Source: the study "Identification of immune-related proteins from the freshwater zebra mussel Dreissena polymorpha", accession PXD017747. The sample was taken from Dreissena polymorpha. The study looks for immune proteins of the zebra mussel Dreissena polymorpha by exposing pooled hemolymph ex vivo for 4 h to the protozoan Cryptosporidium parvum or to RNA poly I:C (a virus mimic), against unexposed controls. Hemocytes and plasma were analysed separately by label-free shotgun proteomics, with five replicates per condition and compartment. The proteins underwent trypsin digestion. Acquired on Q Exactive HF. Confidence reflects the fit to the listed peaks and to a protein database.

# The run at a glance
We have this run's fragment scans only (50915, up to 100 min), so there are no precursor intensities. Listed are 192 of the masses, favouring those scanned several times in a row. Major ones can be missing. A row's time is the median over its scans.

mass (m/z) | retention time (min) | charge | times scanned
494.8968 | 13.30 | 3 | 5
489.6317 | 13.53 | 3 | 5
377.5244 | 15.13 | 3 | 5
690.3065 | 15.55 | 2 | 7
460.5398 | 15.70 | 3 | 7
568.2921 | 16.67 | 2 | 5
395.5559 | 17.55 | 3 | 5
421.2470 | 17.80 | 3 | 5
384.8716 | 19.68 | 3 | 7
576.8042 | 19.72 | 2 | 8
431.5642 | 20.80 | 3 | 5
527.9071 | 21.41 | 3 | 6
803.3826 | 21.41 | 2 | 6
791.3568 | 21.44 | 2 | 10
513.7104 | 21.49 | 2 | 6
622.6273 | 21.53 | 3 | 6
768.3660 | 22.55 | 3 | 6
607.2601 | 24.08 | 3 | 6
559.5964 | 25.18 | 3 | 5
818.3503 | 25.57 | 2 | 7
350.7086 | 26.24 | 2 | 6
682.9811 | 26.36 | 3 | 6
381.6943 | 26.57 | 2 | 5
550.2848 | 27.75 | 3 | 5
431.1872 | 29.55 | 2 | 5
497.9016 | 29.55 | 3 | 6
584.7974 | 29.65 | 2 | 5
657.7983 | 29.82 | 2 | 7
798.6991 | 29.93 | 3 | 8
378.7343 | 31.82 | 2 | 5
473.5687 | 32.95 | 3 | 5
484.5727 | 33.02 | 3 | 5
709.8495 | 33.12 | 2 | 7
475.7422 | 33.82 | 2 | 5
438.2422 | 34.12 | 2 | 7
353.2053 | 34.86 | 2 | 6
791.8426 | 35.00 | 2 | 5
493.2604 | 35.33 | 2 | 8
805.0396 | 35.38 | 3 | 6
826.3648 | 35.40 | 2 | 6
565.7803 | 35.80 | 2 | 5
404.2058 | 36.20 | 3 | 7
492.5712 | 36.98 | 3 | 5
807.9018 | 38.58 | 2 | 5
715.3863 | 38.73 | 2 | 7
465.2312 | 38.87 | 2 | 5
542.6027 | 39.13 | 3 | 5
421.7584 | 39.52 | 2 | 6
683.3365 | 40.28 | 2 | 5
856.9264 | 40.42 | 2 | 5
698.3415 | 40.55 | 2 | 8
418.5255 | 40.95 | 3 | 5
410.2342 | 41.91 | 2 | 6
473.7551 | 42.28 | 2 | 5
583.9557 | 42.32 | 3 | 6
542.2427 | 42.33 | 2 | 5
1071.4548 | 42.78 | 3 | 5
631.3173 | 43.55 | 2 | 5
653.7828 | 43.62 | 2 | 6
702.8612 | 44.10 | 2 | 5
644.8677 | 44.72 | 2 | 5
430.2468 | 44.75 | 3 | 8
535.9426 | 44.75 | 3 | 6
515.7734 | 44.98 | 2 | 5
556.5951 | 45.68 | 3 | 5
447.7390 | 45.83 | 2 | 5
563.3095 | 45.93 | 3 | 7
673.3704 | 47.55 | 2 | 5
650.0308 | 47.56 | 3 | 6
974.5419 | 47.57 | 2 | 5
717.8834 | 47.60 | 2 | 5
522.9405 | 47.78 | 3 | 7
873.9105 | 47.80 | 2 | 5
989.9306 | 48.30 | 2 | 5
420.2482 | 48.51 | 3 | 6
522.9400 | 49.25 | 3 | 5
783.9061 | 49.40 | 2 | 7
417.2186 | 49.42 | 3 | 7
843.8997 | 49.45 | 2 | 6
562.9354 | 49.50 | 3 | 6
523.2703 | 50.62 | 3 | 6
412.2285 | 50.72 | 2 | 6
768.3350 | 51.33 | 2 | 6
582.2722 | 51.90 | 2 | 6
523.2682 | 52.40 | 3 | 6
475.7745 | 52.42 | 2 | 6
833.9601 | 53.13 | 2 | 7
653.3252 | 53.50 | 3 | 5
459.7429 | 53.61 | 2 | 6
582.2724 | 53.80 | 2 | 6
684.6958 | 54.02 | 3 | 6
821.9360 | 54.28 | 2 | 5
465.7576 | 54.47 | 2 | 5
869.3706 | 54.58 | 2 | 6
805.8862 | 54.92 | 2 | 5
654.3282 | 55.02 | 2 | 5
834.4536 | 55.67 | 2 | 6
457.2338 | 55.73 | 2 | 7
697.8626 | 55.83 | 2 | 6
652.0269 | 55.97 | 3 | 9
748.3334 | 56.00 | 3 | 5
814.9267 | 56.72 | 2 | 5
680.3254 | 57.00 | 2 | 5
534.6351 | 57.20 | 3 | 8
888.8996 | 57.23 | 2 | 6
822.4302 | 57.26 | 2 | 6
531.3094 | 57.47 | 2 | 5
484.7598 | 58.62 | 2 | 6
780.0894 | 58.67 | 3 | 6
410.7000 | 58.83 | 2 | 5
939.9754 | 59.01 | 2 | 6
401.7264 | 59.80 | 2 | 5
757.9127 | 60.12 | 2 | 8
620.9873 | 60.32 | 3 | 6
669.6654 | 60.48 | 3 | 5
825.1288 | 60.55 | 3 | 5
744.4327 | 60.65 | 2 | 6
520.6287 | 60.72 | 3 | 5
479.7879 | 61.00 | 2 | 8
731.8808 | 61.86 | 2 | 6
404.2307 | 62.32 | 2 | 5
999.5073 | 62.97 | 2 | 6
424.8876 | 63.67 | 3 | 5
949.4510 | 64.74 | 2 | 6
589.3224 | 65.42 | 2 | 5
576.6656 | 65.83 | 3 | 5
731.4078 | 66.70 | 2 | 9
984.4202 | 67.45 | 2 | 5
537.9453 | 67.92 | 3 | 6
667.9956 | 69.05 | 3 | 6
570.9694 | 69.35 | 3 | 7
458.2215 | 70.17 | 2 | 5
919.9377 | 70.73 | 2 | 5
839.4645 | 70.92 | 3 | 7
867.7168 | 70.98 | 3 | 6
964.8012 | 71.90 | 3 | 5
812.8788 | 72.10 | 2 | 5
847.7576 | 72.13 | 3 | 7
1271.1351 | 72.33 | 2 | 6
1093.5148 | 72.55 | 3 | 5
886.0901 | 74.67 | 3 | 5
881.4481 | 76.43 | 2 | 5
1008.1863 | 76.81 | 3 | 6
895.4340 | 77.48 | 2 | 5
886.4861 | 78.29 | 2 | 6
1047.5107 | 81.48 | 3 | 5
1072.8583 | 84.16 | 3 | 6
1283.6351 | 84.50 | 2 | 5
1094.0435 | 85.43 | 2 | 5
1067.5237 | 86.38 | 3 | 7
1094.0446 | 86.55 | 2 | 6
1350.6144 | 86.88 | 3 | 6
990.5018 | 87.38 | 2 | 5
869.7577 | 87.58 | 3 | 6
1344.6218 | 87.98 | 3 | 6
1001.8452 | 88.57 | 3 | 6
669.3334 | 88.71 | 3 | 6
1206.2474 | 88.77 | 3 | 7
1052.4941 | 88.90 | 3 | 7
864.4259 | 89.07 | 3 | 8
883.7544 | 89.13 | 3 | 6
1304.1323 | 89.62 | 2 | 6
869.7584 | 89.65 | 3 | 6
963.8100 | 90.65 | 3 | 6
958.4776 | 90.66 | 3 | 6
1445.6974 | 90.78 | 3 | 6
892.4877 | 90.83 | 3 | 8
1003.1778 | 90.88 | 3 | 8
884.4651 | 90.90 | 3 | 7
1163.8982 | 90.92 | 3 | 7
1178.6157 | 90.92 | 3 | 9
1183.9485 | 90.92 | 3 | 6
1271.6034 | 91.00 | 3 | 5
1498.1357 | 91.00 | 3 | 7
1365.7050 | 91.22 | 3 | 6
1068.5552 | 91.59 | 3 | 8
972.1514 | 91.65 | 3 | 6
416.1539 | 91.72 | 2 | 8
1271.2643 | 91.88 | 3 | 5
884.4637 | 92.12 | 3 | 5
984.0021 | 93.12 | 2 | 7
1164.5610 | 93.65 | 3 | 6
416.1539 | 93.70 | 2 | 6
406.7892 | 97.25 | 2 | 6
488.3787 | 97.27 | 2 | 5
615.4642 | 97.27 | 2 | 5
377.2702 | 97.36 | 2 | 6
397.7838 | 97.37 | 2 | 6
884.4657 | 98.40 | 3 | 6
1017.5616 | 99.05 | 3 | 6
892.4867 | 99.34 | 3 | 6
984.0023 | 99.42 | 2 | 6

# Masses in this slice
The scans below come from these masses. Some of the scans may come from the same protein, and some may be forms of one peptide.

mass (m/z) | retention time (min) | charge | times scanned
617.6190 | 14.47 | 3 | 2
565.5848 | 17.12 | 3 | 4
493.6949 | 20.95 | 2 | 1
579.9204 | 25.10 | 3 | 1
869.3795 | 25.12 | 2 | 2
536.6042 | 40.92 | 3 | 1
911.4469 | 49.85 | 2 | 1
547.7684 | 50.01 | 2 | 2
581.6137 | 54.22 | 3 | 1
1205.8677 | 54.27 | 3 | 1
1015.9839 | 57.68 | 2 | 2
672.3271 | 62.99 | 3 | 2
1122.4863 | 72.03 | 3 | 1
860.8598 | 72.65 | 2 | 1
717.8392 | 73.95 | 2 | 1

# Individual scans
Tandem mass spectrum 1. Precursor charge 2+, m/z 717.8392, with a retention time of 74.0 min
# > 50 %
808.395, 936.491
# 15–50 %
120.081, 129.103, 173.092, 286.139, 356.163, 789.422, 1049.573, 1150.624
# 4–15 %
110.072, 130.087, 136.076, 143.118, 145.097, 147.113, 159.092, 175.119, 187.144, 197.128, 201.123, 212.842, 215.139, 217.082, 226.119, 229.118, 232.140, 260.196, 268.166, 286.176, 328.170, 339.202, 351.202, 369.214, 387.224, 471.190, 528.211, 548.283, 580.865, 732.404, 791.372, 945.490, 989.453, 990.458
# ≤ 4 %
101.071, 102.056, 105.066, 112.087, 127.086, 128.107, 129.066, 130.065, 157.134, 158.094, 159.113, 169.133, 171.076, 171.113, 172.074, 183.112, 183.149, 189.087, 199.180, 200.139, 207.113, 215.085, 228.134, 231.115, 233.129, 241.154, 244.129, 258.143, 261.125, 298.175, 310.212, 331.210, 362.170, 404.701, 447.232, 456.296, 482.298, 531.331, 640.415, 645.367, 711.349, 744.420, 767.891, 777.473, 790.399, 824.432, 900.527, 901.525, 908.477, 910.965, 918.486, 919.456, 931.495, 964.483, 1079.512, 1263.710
Fragment ions: y7 808.395, int IDG 286.139, b3 356.163, y1 175.119, immonium Y 136.076, b5 528.211, b4 471.190, y7-NH3 791.372, a3 328.170, y5 548.283, y7 2+ 404.701, y10 1079.512, y6 711.349, y9 964.483, y4 447.232, a2 215.085, immonium R-NH3 112.087, y1-NH3 158.094, int PYT 362.170
Hits:
#1 C[Pyro-carbamidomethyl]VIDGVPYTGNTR | 70%
#2 anything else | 30%
From: Uncharacterized protein (DPMN_031324, A0A9D4RH80), if the peptide is right

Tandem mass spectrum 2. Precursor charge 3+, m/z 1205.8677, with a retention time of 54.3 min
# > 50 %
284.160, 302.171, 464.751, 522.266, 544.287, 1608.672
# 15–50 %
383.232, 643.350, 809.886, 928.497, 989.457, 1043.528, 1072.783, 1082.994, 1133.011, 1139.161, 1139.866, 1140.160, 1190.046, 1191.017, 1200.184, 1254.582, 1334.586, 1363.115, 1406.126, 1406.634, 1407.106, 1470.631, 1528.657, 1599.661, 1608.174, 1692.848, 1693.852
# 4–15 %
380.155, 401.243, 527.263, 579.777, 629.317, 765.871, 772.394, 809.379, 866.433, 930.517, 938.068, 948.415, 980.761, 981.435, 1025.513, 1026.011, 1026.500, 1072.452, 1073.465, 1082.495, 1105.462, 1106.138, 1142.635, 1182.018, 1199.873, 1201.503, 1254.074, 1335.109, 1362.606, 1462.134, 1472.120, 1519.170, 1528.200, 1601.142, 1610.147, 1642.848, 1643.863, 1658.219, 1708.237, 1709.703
Fragment ions: y9 2+ 522.266, b3-H2O 284.160, y8 2+ 464.751, y28 2+ M+1 1608.672, y5 544.287, b3 302.171, y21 2+ 1190.046, y25 2+ M+1 1406.634, y9 1043.528, y8 928.497, y17 2+ 989.457, b4-H2O 383.232, y20 2+ 1133.011, y22 2+ M+1 1254.582, y26 2+ 1470.631, y25 2+ 1406.126, y28 2+ 1608.174, y30 3+ 1139.161, y6 643.350, p-NH3 3+ 1200.184, y28-NH3 2+ 1599.661, y10 2+ 579.777, b4 401.243, y9-NH3 1026.500, y11 2+ 629.317, y9-H2O 1025.513, y22 2+ 1254.074, y7 772.394, y19 2+ 1082.495, y14 2+ 809.379, y24 2+ 1362.606, y30 2+ 1708.237, y26-NH3 2+ 1462.134, y5-NH3 527.263, p-H2O 3+ 1199.873, y27-H2O 2+ 1519.170, y13 2+ 765.871
Hits:
#1 SITVC[Carbamidomethyl]DESGC[Carbamidomethyl]KNTGESC[Carbamidomethyl]LSC[Carbamidomethyl]IVDDREVPGNTR | 99%
From: Uncharacterized protein (DPMN_031324, A0A9D4RH80)

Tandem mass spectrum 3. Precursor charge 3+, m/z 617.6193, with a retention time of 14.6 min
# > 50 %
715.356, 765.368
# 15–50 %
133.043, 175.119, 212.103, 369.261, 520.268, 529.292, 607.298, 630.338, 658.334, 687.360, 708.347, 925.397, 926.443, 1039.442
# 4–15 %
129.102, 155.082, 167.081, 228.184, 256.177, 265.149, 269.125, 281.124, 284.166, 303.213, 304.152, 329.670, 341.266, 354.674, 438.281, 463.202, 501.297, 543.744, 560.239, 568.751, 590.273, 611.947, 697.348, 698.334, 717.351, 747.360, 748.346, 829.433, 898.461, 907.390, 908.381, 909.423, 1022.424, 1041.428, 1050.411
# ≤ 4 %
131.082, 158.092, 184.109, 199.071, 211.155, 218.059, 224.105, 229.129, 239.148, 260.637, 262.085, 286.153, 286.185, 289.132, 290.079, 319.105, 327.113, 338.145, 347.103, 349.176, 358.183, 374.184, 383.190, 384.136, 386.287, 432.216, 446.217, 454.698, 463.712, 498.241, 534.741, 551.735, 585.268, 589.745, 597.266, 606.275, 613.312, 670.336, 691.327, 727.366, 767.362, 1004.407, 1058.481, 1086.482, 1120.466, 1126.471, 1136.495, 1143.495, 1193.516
Fragment ions: b6 715.356, y7 765.368, b3 369.261, y5 607.298, b8 926.443, b5 658.334, y8 925.397, y6 708.347, b4 529.292, y1 175.119, y4 520.268, immonium C(cam) 133.043, int PN 212.103, y9 1039.442, a5 630.338, a6 687.360, a3 341.266, y5 2+ 304.152, b6-H2O 697.348, b2 256.177, b8-NH3 909.423, a8 898.461, p-NH3 3+ 611.947, y7-H2O 747.360, y2 303.213, y7-NH3 748.346, b9 2+ 543.744, b6-NH3 698.334, y8 2+ 463.202, y8-H2O 907.390, y5-NH3 590.273, y10 2+ 568.751, y10-NH3 2+ 560.239, b4 2+ 265.149, b5 2+ 329.670, a4 501.297, y6 2+ 354.674, int GPN 269.125, int GP 155.082, a2 228.184, int C[Carbamidomethyl]E 290.079, b10-NH3 1126.471, y4 2+ 260.637, int C[Carbamidomethyl]K 289.132, y7 2+ 383.190, int C[Carbamidomethyl]G 218.059, int C[Carbamidomethyl]EG 347.103, y10 1136.495, b6-H2O 2+ 349.176, a9 1058.481, int PN-CO 184.109, y11 1193.516, b6 2+ 358.183, int C[Carbamidomethyl]GT 319.105, b9 1086.482, b10 1143.495, y2-NH3 286.185, y11 2+ 597.266, y7-H2O 2+ 374.184, b9-H2O 2+ 534.741, y1-NH3 158.092, int C[Carbamidomethyl]E-CO 262.085, b2-NH3 239.148, y3-NH3 446.217
Hits:
#1 RVIC[Carbamidomethyl]EGPNC[Carbamidomethyl]GTSGC[Carbamidomethyl]KR | 99%
From: Uncharacterized protein (DPMN_031324, A0A9D4RH80)

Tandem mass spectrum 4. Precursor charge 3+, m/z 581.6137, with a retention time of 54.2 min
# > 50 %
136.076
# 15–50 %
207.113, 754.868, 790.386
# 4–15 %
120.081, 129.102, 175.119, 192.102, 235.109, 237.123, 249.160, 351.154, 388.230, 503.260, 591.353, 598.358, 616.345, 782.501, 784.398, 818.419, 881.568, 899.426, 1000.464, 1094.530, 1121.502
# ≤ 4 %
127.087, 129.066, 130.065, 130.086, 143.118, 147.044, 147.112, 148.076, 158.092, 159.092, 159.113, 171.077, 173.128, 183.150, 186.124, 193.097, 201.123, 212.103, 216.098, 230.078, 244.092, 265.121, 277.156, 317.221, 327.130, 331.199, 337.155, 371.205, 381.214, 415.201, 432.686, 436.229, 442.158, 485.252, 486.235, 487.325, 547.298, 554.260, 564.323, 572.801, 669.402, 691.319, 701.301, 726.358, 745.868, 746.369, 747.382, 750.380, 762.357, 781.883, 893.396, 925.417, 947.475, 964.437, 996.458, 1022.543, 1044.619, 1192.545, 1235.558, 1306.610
Fragment ions: immonium Y 136.076, y13 2+ 754.868, a2 207.113, y14 2+ 790.386, y1 175.119, y3 388.230, y4 503.260, immonium F 120.081, y5 616.345, b2 235.109, y7 818.419, y9 1094.530, y6 747.382, y4-H2O 485.252, int DN 230.078, b8 925.417, b9 996.458, y3-NH3 371.205, y1-NH3 158.092, y12 2+ 726.358, y13-H2O 2+ 745.868, int AG 129.066, y4-NH3 486.235
Hits:
#1 YAGNSRFEAMIDNVR | 99%
From: Uncharacterized protein (DPMN_031324, A0A9D4RH80)

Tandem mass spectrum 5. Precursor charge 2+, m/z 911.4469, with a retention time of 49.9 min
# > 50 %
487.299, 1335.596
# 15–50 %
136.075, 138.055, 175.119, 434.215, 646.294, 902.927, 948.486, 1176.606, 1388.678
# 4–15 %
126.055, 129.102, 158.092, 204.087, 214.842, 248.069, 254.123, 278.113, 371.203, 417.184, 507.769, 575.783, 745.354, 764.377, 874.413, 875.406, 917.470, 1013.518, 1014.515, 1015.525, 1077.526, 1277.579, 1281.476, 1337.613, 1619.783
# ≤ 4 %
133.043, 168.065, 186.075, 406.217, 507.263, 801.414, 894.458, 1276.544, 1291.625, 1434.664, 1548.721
Fragment ions: y5 487.299, b11 1335.596, y13 1388.678, b5 646.294, y11 1176.606, y1 175.119, b3 434.215, y9 948.486, p-NH3 2+ 902.927, immonium Y 136.075, y10 1077.526, b2 278.113, y1-NH3 158.092, y4-NH3 371.203, y14-NH3 2+ 764.377, b3-NH3 417.184, b12 1434.664, y12 1291.625, a3 406.217, y8 801.414
Hits:
#1 YNRPDVEFQADVGGVR | 99%
From: Uncharacterized protein (DPMN_031324, A0A9D4RH80)

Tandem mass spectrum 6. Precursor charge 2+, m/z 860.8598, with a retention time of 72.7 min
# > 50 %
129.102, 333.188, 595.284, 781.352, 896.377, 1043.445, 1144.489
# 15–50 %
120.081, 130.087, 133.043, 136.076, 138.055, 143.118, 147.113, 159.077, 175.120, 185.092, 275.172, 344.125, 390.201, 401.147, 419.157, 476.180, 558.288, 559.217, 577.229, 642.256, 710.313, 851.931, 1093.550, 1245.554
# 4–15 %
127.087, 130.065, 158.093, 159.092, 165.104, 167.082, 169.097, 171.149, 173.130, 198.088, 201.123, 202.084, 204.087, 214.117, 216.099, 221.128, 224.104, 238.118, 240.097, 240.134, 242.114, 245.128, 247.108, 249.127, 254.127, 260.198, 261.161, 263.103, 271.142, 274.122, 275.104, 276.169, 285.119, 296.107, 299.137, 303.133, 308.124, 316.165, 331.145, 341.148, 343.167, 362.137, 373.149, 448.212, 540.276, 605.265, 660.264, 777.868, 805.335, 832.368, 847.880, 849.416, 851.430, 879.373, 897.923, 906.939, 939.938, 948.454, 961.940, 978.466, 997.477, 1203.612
Fragment ions: y3 333.188, y9 1043.445, y8 896.377, y5 595.284, y7 781.352, y10 1144.489, immonium Y 136.076, y1 175.120, b4-H2O 401.147, immonium F 120.081, y6 710.313, b3-H2O 344.125, b5 476.180, int GT 159.077, y11 1245.554, b4 419.157, b6 577.229, b6-H2O 559.217, y1-NH3 158.093, b7-H2O 660.264, y15 2+ 805.335, int GGT 216.099, a2 247.108, y4 448.212, int YSG 308.124, int FD 263.103, b3 362.137, int SGGT 303.133, int GGT-H2O 198.088, int SGG 202.084, y2 276.169, b2 275.104, y3-NH3 316.165
Hits:
#1 [Gln->pyro-Glu]-QYSGGTTFDADFDGTR | 99%
From: Uncharacterized protein (DPMN_031324, A0A9D4RH80)

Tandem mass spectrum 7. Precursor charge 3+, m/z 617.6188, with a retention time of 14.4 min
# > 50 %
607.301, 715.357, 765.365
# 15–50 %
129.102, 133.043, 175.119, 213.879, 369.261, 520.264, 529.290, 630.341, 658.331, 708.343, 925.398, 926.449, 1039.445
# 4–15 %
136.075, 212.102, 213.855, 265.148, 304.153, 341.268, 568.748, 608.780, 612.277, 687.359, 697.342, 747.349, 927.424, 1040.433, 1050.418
Same precursor as scan 3 and at about the same time. The peaks in common include scan 3's y4, y5, y5 2+, y6, y7, y8, y9 and y10 2+.
Fragment ions: b6 715.357, y7 765.365, y5 607.301, b3 369.261, b8 926.449, b5 658.331, y8 925.398, y6 708.343, immonium C(cam) 133.043, y4 520.264, y1 175.119, b4 529.290, y9 1039.445, a5 630.341, int PN 212.102, y5 2+ 304.153, a3 341.268, b6-H2O 697.342, a6 687.359, y10 2+ 568.748, b4 2+ 265.148, y7-H2O 747.349
Hits:
#1 RVIC[Carbamidomethyl]EGPNC[Carbamidomethyl]GTSGC[Carbamidomethyl]KR | 99%
From: Uncharacterized protein (DPMN_031324, A0A9D4RH80)

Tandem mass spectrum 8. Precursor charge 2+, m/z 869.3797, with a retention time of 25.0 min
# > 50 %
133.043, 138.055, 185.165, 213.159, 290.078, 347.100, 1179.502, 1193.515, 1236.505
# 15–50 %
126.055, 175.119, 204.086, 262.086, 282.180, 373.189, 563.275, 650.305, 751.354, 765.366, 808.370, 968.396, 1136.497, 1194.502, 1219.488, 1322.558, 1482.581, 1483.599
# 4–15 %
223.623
Fragment ions: y11 1236.505, a2 185.165, immonium C(cam) 133.043, int C[Carbamidomethyl]E 290.078, int C[Carbamidomethyl]EG 347.100, y10 1179.502, b2 213.159, y11-NH3 1219.488, y8 968.396, y7 808.370, y4 563.275, y1 175.119, b3 373.189, int C[Carbamidomethyl]E-CO 262.086, y5 650.305, y6 751.354
Hits:
#1 VIC[Carbamidomethyl]EGPNC[Carbamidomethyl]GTSGC[Carbamidomethyl]K[Carbamyl]R | 90%
From: Uncharacterized protein (DPMN_031324, A0A9D4RH80)

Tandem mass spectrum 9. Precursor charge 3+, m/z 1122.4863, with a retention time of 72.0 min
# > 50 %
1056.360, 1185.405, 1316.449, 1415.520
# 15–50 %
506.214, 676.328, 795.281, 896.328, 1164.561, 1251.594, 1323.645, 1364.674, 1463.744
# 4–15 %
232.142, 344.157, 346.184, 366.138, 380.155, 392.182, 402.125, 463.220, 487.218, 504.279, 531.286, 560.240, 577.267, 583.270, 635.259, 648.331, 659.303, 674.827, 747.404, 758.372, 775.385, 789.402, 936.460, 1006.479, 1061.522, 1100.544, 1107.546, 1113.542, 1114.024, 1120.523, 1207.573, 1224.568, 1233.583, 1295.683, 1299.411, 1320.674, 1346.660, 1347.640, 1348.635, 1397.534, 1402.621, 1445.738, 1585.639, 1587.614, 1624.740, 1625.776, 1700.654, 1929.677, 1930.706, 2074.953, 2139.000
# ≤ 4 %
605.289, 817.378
Fragment ions: y10 1316.449, y11 1415.520, y9 1185.405, y8 1056.360, y7 896.328, b12 1323.645, y4 506.214, y6 795.281, y5 635.259, y13 1585.639, b10 2+ 577.267, b11 1224.568, y3 346.184, y2 232.142, y14 1700.654, b11-NH3 1207.573, int NDDG 402.125, y11-H2O 1397.534, y10-NH3 1299.411, b9 1006.479, int NTQ 344.157
Hits:
#1 GKWYAGNTQFAVLNDDGIVMEC[Carbamidomethyl]TC[Carbamidomethyl]EC[Carbamidomethyl]NGR | 99%
From: Uncharacterized protein (DPMN_031324, A0A9D4RH80)

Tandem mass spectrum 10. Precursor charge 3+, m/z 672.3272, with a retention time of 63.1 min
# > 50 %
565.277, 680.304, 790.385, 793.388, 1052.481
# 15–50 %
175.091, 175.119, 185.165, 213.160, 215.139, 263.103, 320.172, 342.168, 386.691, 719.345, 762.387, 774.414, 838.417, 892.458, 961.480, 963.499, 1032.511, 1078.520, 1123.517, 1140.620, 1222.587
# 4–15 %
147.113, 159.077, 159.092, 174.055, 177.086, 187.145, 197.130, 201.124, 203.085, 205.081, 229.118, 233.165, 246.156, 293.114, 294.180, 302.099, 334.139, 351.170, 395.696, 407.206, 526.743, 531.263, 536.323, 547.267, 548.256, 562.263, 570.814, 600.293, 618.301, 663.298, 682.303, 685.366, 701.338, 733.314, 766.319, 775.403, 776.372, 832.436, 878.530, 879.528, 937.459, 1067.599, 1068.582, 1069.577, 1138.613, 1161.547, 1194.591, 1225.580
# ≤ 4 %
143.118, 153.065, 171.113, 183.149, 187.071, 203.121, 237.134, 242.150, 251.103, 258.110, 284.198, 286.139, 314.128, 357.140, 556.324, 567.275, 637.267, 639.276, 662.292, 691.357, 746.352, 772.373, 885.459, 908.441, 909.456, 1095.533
Fragment ions: y7 793.388, y5 565.277, y6 680.304, b10 1052.481, b8 790.385, b11 1123.517, int VI-CO 185.165, y1 175.119, y8 892.458, b7 719.345, b8-H2O 2+ 386.691, b12 1222.587, int FD 263.103, b2 320.172, y9 963.499, int VI 213.160, a8 762.387, y10 1078.520, b7-H2O 701.338, int AFD 334.139, a12 1194.591, int ID-CO 201.124, b6 618.301, b9 937.459, b7-H2O 2+ 351.170, y3 407.206, b11 2+ 562.263, y11 1225.580, b8 2+ 395.696, b5 531.263, b6-H2O 600.293, int ID 229.118, y5-H2O 547.267, int GT 159.077, b10 2+ 526.743, y5-NH3 548.256, int AV-CO 143.118, b8-H2O 772.373, y6-H2O 662.292, int AVI 284.198, int DA 187.071, int AV 171.113, int DAV 286.139, a7 691.357, a9 909.456
Hits:
#1 RYPGGSTAFDAVIDGTTMR | 99%
From: Uncharacterized protein (DPMN_031324, A0A9D4RH80)

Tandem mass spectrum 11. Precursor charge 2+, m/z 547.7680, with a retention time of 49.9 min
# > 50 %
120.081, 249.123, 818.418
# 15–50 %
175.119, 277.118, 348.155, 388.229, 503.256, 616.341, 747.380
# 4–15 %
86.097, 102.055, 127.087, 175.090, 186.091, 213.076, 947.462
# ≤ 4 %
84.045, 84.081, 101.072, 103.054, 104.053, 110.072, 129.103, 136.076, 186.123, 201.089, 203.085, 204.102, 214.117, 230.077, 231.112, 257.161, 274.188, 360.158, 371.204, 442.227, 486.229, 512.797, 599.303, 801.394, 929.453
Compared with scan 4, the neutral mass is about 648.30 Da lighter. Shared peaks include scan 4's y1, y3, y4, y5, y6 and y7. Shifted by that mass: scan 4's b8 to 277.118 (b2 here), b9 to 348.155 (b3 here).
Fragment ions: immonium F 120.081, y7 818.418, a2 249.123, b2 277.118, y5 616.341, y3 388.229, y6 747.380, y4 503.256, y1 175.119, b3 348.155, immonium L/I 86.097, y8 947.462, immonium E 102.055, int AM-CO 175.090, immonium E-H2O 84.045, y8-H2O 929.453, y2 274.188, y4-NH3 486.229, y3-NH3 371.204, int AM 203.085, immonium M 104.053, int DN 230.077, int NV 214.117, y2-NH3 257.161, int IDNV 442.227, int NV-CO 186.123, int MID 360.158, int EA 201.089, y7-NH3 801.394
Hits:
#1 FEAMIDNVR | 99%
From: Uncharacterized protein (DPMN_031324, A0A9D4RH80)

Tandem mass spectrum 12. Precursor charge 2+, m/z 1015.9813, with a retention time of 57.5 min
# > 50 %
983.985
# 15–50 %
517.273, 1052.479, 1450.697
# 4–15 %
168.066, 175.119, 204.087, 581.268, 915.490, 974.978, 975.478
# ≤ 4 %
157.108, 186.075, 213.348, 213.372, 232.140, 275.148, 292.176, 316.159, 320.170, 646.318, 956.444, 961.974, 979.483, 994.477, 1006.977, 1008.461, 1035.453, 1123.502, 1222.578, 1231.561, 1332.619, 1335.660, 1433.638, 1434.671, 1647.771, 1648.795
Against scan 10, this peptide measures about 15.99 Da heavier. Recurring here: scan 10's b2, b10, b11, b12 and y1. Moved by the same mass: scan 10's y5 to 581.268, y9 to 979.483.
Fragment ions: p-CH4SO 2+ 983.985, y5-CH4SO 517.273, b14 1450.697, b10 1052.479, y5 581.268, y9-CH4SO 915.490, y1 175.119, y9 979.483, p-H2O 2+ 1006.977, y1-H2O 157.108, a2 292.176, b10-NH3 1035.453, b13 1335.660, b2 320.170, b12 1222.578, b11 1123.502
Hits:
#1 RYPGGSTAFDAVIDGTTM[Oxidation]R | 90%
From: Uncharacterized protein (DPMN_031324, A0A9D4RH80)

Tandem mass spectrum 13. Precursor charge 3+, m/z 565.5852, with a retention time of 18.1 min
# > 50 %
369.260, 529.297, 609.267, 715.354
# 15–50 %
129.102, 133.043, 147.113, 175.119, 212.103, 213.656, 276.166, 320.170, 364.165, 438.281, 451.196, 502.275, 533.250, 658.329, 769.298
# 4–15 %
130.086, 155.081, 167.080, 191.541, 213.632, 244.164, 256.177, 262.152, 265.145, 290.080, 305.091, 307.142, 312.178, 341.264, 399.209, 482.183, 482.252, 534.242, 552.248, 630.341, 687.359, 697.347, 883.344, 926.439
Relative to scan 7, this peptide measures about 156.10 Da lighter. Recurring here: that scan's b3, b4, b4 2+, b5, b6 and b8. Moved by the same mass: that scan's y4 to 364.165 (y3 here), y5 to 451.196 (y4 here), y6 to 552.248 (y5 here), y7 to 609.267 (y6 here), y8 to 769.298 (y7 here).
Fragment ions: b6 715.354, b3 369.260, y6 609.267, b4 529.297, y4 451.196, y1-H2O 129.102, immonium C(cam) 133.043, b5 658.329, y7 769.298, y1 147.113, int PN 212.103, y3 364.165, a5 630.341, y8 883.344, b6-H2O 697.347, a3 341.264, y2 307.142, a6 687.359, y5 552.248, b2 256.177, b4 2+ 265.145, y9-NH3 2+ 482.183, b8 926.439, y1-NH3 130.086, int SGC[Carbamidomethyl] 305.091, y5-H2O 534.242, int C[Carbamidomethyl]E 290.080, int GP 155.081
Hits:
#1 RVIC[Carbamidomethyl]EGPNC[Carbamidomethyl]GTSGC[Carbamidomethyl]K | 99%
From: Uncharacterized protein (DPMN_031324, A0A9D4RH80)

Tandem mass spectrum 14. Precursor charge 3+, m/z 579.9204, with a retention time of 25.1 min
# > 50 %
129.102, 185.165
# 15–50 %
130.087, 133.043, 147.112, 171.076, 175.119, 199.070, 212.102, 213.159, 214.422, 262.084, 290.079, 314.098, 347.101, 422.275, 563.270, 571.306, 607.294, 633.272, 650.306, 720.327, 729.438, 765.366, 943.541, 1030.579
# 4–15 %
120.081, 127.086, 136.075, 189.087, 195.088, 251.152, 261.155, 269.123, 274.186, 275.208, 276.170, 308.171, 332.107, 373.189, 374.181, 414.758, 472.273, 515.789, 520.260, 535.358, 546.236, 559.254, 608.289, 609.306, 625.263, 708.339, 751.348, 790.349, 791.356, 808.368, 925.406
Same neutral mass as scan 8, at another charge and at about the same time. The peaks in common include that scan's b2, b3, y1, y4, y5, y6 and y7.
Fragment ions: a2 185.165, y5 650.306, immonium C(cam) 133.043, y1 175.119, b2 213.159, y4 563.270, int C[Carbamidomethyl]EG 347.101, y5-NH3 633.272, y7 808.368, y6 751.348, b3 373.189, int GPN 269.123, y7-NH3 791.356, y4-NH3 546.236, y7-H2O 790.349, b5 559.254
Hits:
#1 VIC[Carbamidomethyl]EGPNC[Carbamidomethyl]GTSGC[Carbamidomethyl]K[Carbamyl]R | 90%
From: Uncharacterized protein (DPMN_031324, A0A9D4RH80)

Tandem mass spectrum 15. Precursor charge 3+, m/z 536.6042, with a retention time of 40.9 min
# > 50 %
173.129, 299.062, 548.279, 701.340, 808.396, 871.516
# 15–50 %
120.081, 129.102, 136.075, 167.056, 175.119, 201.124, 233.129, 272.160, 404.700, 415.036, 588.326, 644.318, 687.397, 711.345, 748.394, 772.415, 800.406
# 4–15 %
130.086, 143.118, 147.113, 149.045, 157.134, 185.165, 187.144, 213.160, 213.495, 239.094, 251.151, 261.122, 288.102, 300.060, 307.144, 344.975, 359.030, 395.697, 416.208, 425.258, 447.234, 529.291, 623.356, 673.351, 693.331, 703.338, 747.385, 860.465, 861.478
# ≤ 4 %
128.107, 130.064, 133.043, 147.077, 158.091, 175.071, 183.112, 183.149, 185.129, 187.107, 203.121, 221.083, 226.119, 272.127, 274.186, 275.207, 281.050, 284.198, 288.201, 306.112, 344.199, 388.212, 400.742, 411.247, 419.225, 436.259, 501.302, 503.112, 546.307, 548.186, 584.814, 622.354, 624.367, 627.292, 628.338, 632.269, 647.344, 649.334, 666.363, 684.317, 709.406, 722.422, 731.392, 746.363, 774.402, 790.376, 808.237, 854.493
Fragment ions: b6 701.340, y7 808.396, y5 548.279, a7 772.415, y6 711.345, b5 644.318, b7 800.406, y1 175.119, immonium Y 136.075, y7 2+ 404.700, y7-H2O 2+ 395.697, y4 447.234, b3 416.208, b4 529.291, y6-H2O 693.331, b5-NH3 627.292, immonium C(cam) 133.043, b6-NH3 684.317, y1-NH3 158.091, a3 388.212
Hits:
#1 RC[Carbamidomethyl]VIDGVPYTGNTR | 99%
From: Uncharacterized protein (DPMN_031324, A0A9D4RH80)
Probable co-eluting peptide: TVAIVYHIR (2+, m/z 536.32): b2 201.124, b3 272.160, y2 288.201, y4 588.326, y5 687.397, y7 871.516

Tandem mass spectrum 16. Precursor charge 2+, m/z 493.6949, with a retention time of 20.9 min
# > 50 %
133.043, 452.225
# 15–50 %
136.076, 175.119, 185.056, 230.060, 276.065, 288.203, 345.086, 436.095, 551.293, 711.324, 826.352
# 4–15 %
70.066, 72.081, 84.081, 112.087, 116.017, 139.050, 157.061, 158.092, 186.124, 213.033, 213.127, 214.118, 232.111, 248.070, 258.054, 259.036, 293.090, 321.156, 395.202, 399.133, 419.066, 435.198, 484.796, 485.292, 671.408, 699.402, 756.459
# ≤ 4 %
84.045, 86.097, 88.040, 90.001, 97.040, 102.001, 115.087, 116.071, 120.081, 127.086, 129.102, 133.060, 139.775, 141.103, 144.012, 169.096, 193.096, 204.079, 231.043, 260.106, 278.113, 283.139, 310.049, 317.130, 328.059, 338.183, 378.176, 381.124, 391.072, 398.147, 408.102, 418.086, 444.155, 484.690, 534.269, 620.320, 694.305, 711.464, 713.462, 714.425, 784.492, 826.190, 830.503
Fragment ions: y4 452.225, a1 133.043, y6 711.324, y1 175.119, b2 276.065, y5 551.293, b3 436.095, y7 826.352, immonium Y 136.076, int C[Carbamidomethyl]V-CO 232.111, y4-NH3 435.198, y3 395.202, y1-NH3 158.092, immonium V 72.081, a2 248.070, b2-H2O 258.054, y2-NH3 321.156, immonium R-NH3 112.087, int VGG 214.118, y6-NH3 694.305, p-H2O 2+ 484.690, immonium D 88.040, a3 408.102, int GGY 278.113, int C[Carbamidomethyl]VG 317.130, y3-NH3 378.176, int C[Carbamidomethyl]V 260.106, y5-NH3 534.269, y2 338.183, b3-H2O 418.086
Hits:
#1 C[Carbamidomethyl]DC[Carbamidomethyl]VGGYR | 99%
From: Uncharacterized protein (DPMN_031324, A0A9D4RH80)

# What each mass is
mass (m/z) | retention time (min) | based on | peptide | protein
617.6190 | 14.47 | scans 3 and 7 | RVIC[Carbamidomethyl]EGPNC[Carbamidomethyl]GTSGC[Carbamidomethyl]KR | Uncharacterized protein (A0A9D4RH80)
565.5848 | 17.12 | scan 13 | RVIC[Carbamidomethyl]EGPNC[Carbamidomethyl]GTSGC[Carbamidomethyl]K | Uncharacterized protein (A0A9D4RH80)
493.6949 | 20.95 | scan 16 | C[Carbamidomethyl]DC[Carbamidomethyl]VGGYR | Uncharacterized protein (A0A9D4RH80)
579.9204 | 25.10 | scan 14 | VIC[Carbamidomethyl]EGPNC[Carbamidomethyl]GTSGC[Carbamidomethyl]K[Carbamyl]R | Uncharacterized protein (A0A9D4RH80)
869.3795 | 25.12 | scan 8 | VIC[Carbamidomethyl]EGPNC[Carbamidomethyl]GTSGC[Carbamidomethyl]K[Carbamyl]R | Uncharacterized protein (A0A9D4RH80)
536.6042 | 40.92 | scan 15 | RC[Carbamidomethyl]VIDGVPYTGNTR | Uncharacterized protein (A0A9D4RH80)
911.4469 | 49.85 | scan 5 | YNRPDVEFQADVGGVR | Uncharacterized protein (A0A9D4RH80)
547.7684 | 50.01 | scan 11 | FEAMIDNVR | Uncharacterized protein (A0A9D4RH80)
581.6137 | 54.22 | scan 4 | YAGNSRFEAMIDNVR | Uncharacterized protein (A0A9D4RH80)
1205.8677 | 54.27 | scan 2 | SITVC[Carbamidomethyl]DESGC[Carbamidomethyl]KNTGESC[Carbamidomethyl]LSC[Carbamidomethyl]IVDDREVPGNTR | Uncharacterized protein (A0A9D4RH80)
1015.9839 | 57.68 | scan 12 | RYPGGSTAFDAVIDGTTM[Oxidation]R | Uncharacterized protein (A0A9D4RH80)
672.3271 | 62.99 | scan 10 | RYPGGSTAFDAVIDGTTMR | Uncharacterized protein (A0A9D4RH80)
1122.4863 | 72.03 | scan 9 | GKWYAGNTQFAVLNDDGIVMEC[Carbamidomethyl]TC[Carbamidomethyl]EC[Carbamidomethyl]NGR | Uncharacterized protein (A0A9D4RH80)
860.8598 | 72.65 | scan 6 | [Gln->pyro-Glu]-QYSGGTTFDADFDGTR | Uncharacterized protein (A0A9D4RH80)
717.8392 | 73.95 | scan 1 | C[Pyro-carbamidomethyl]VIDGVPYTGNTR (uncertain) | Uncharacterized protein (A0A9D4RH80), if the peptide is right

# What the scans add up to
- Scans 2, 3, 4, 5, 6, 7, 8, 9, 10, 11, 12, 13, 14, 15 and 16: 12 peptides of Uncharacterized protein (DPMN_031324, A0A9D4RH80). These scans cover residues 1747-1765, 1854-1869, 1910-1925, 1930-1937, 2023-2037, 2078-2106, 2114-2145 and 2171-2199 of its 3067 residues. Scan 1 may belong here too.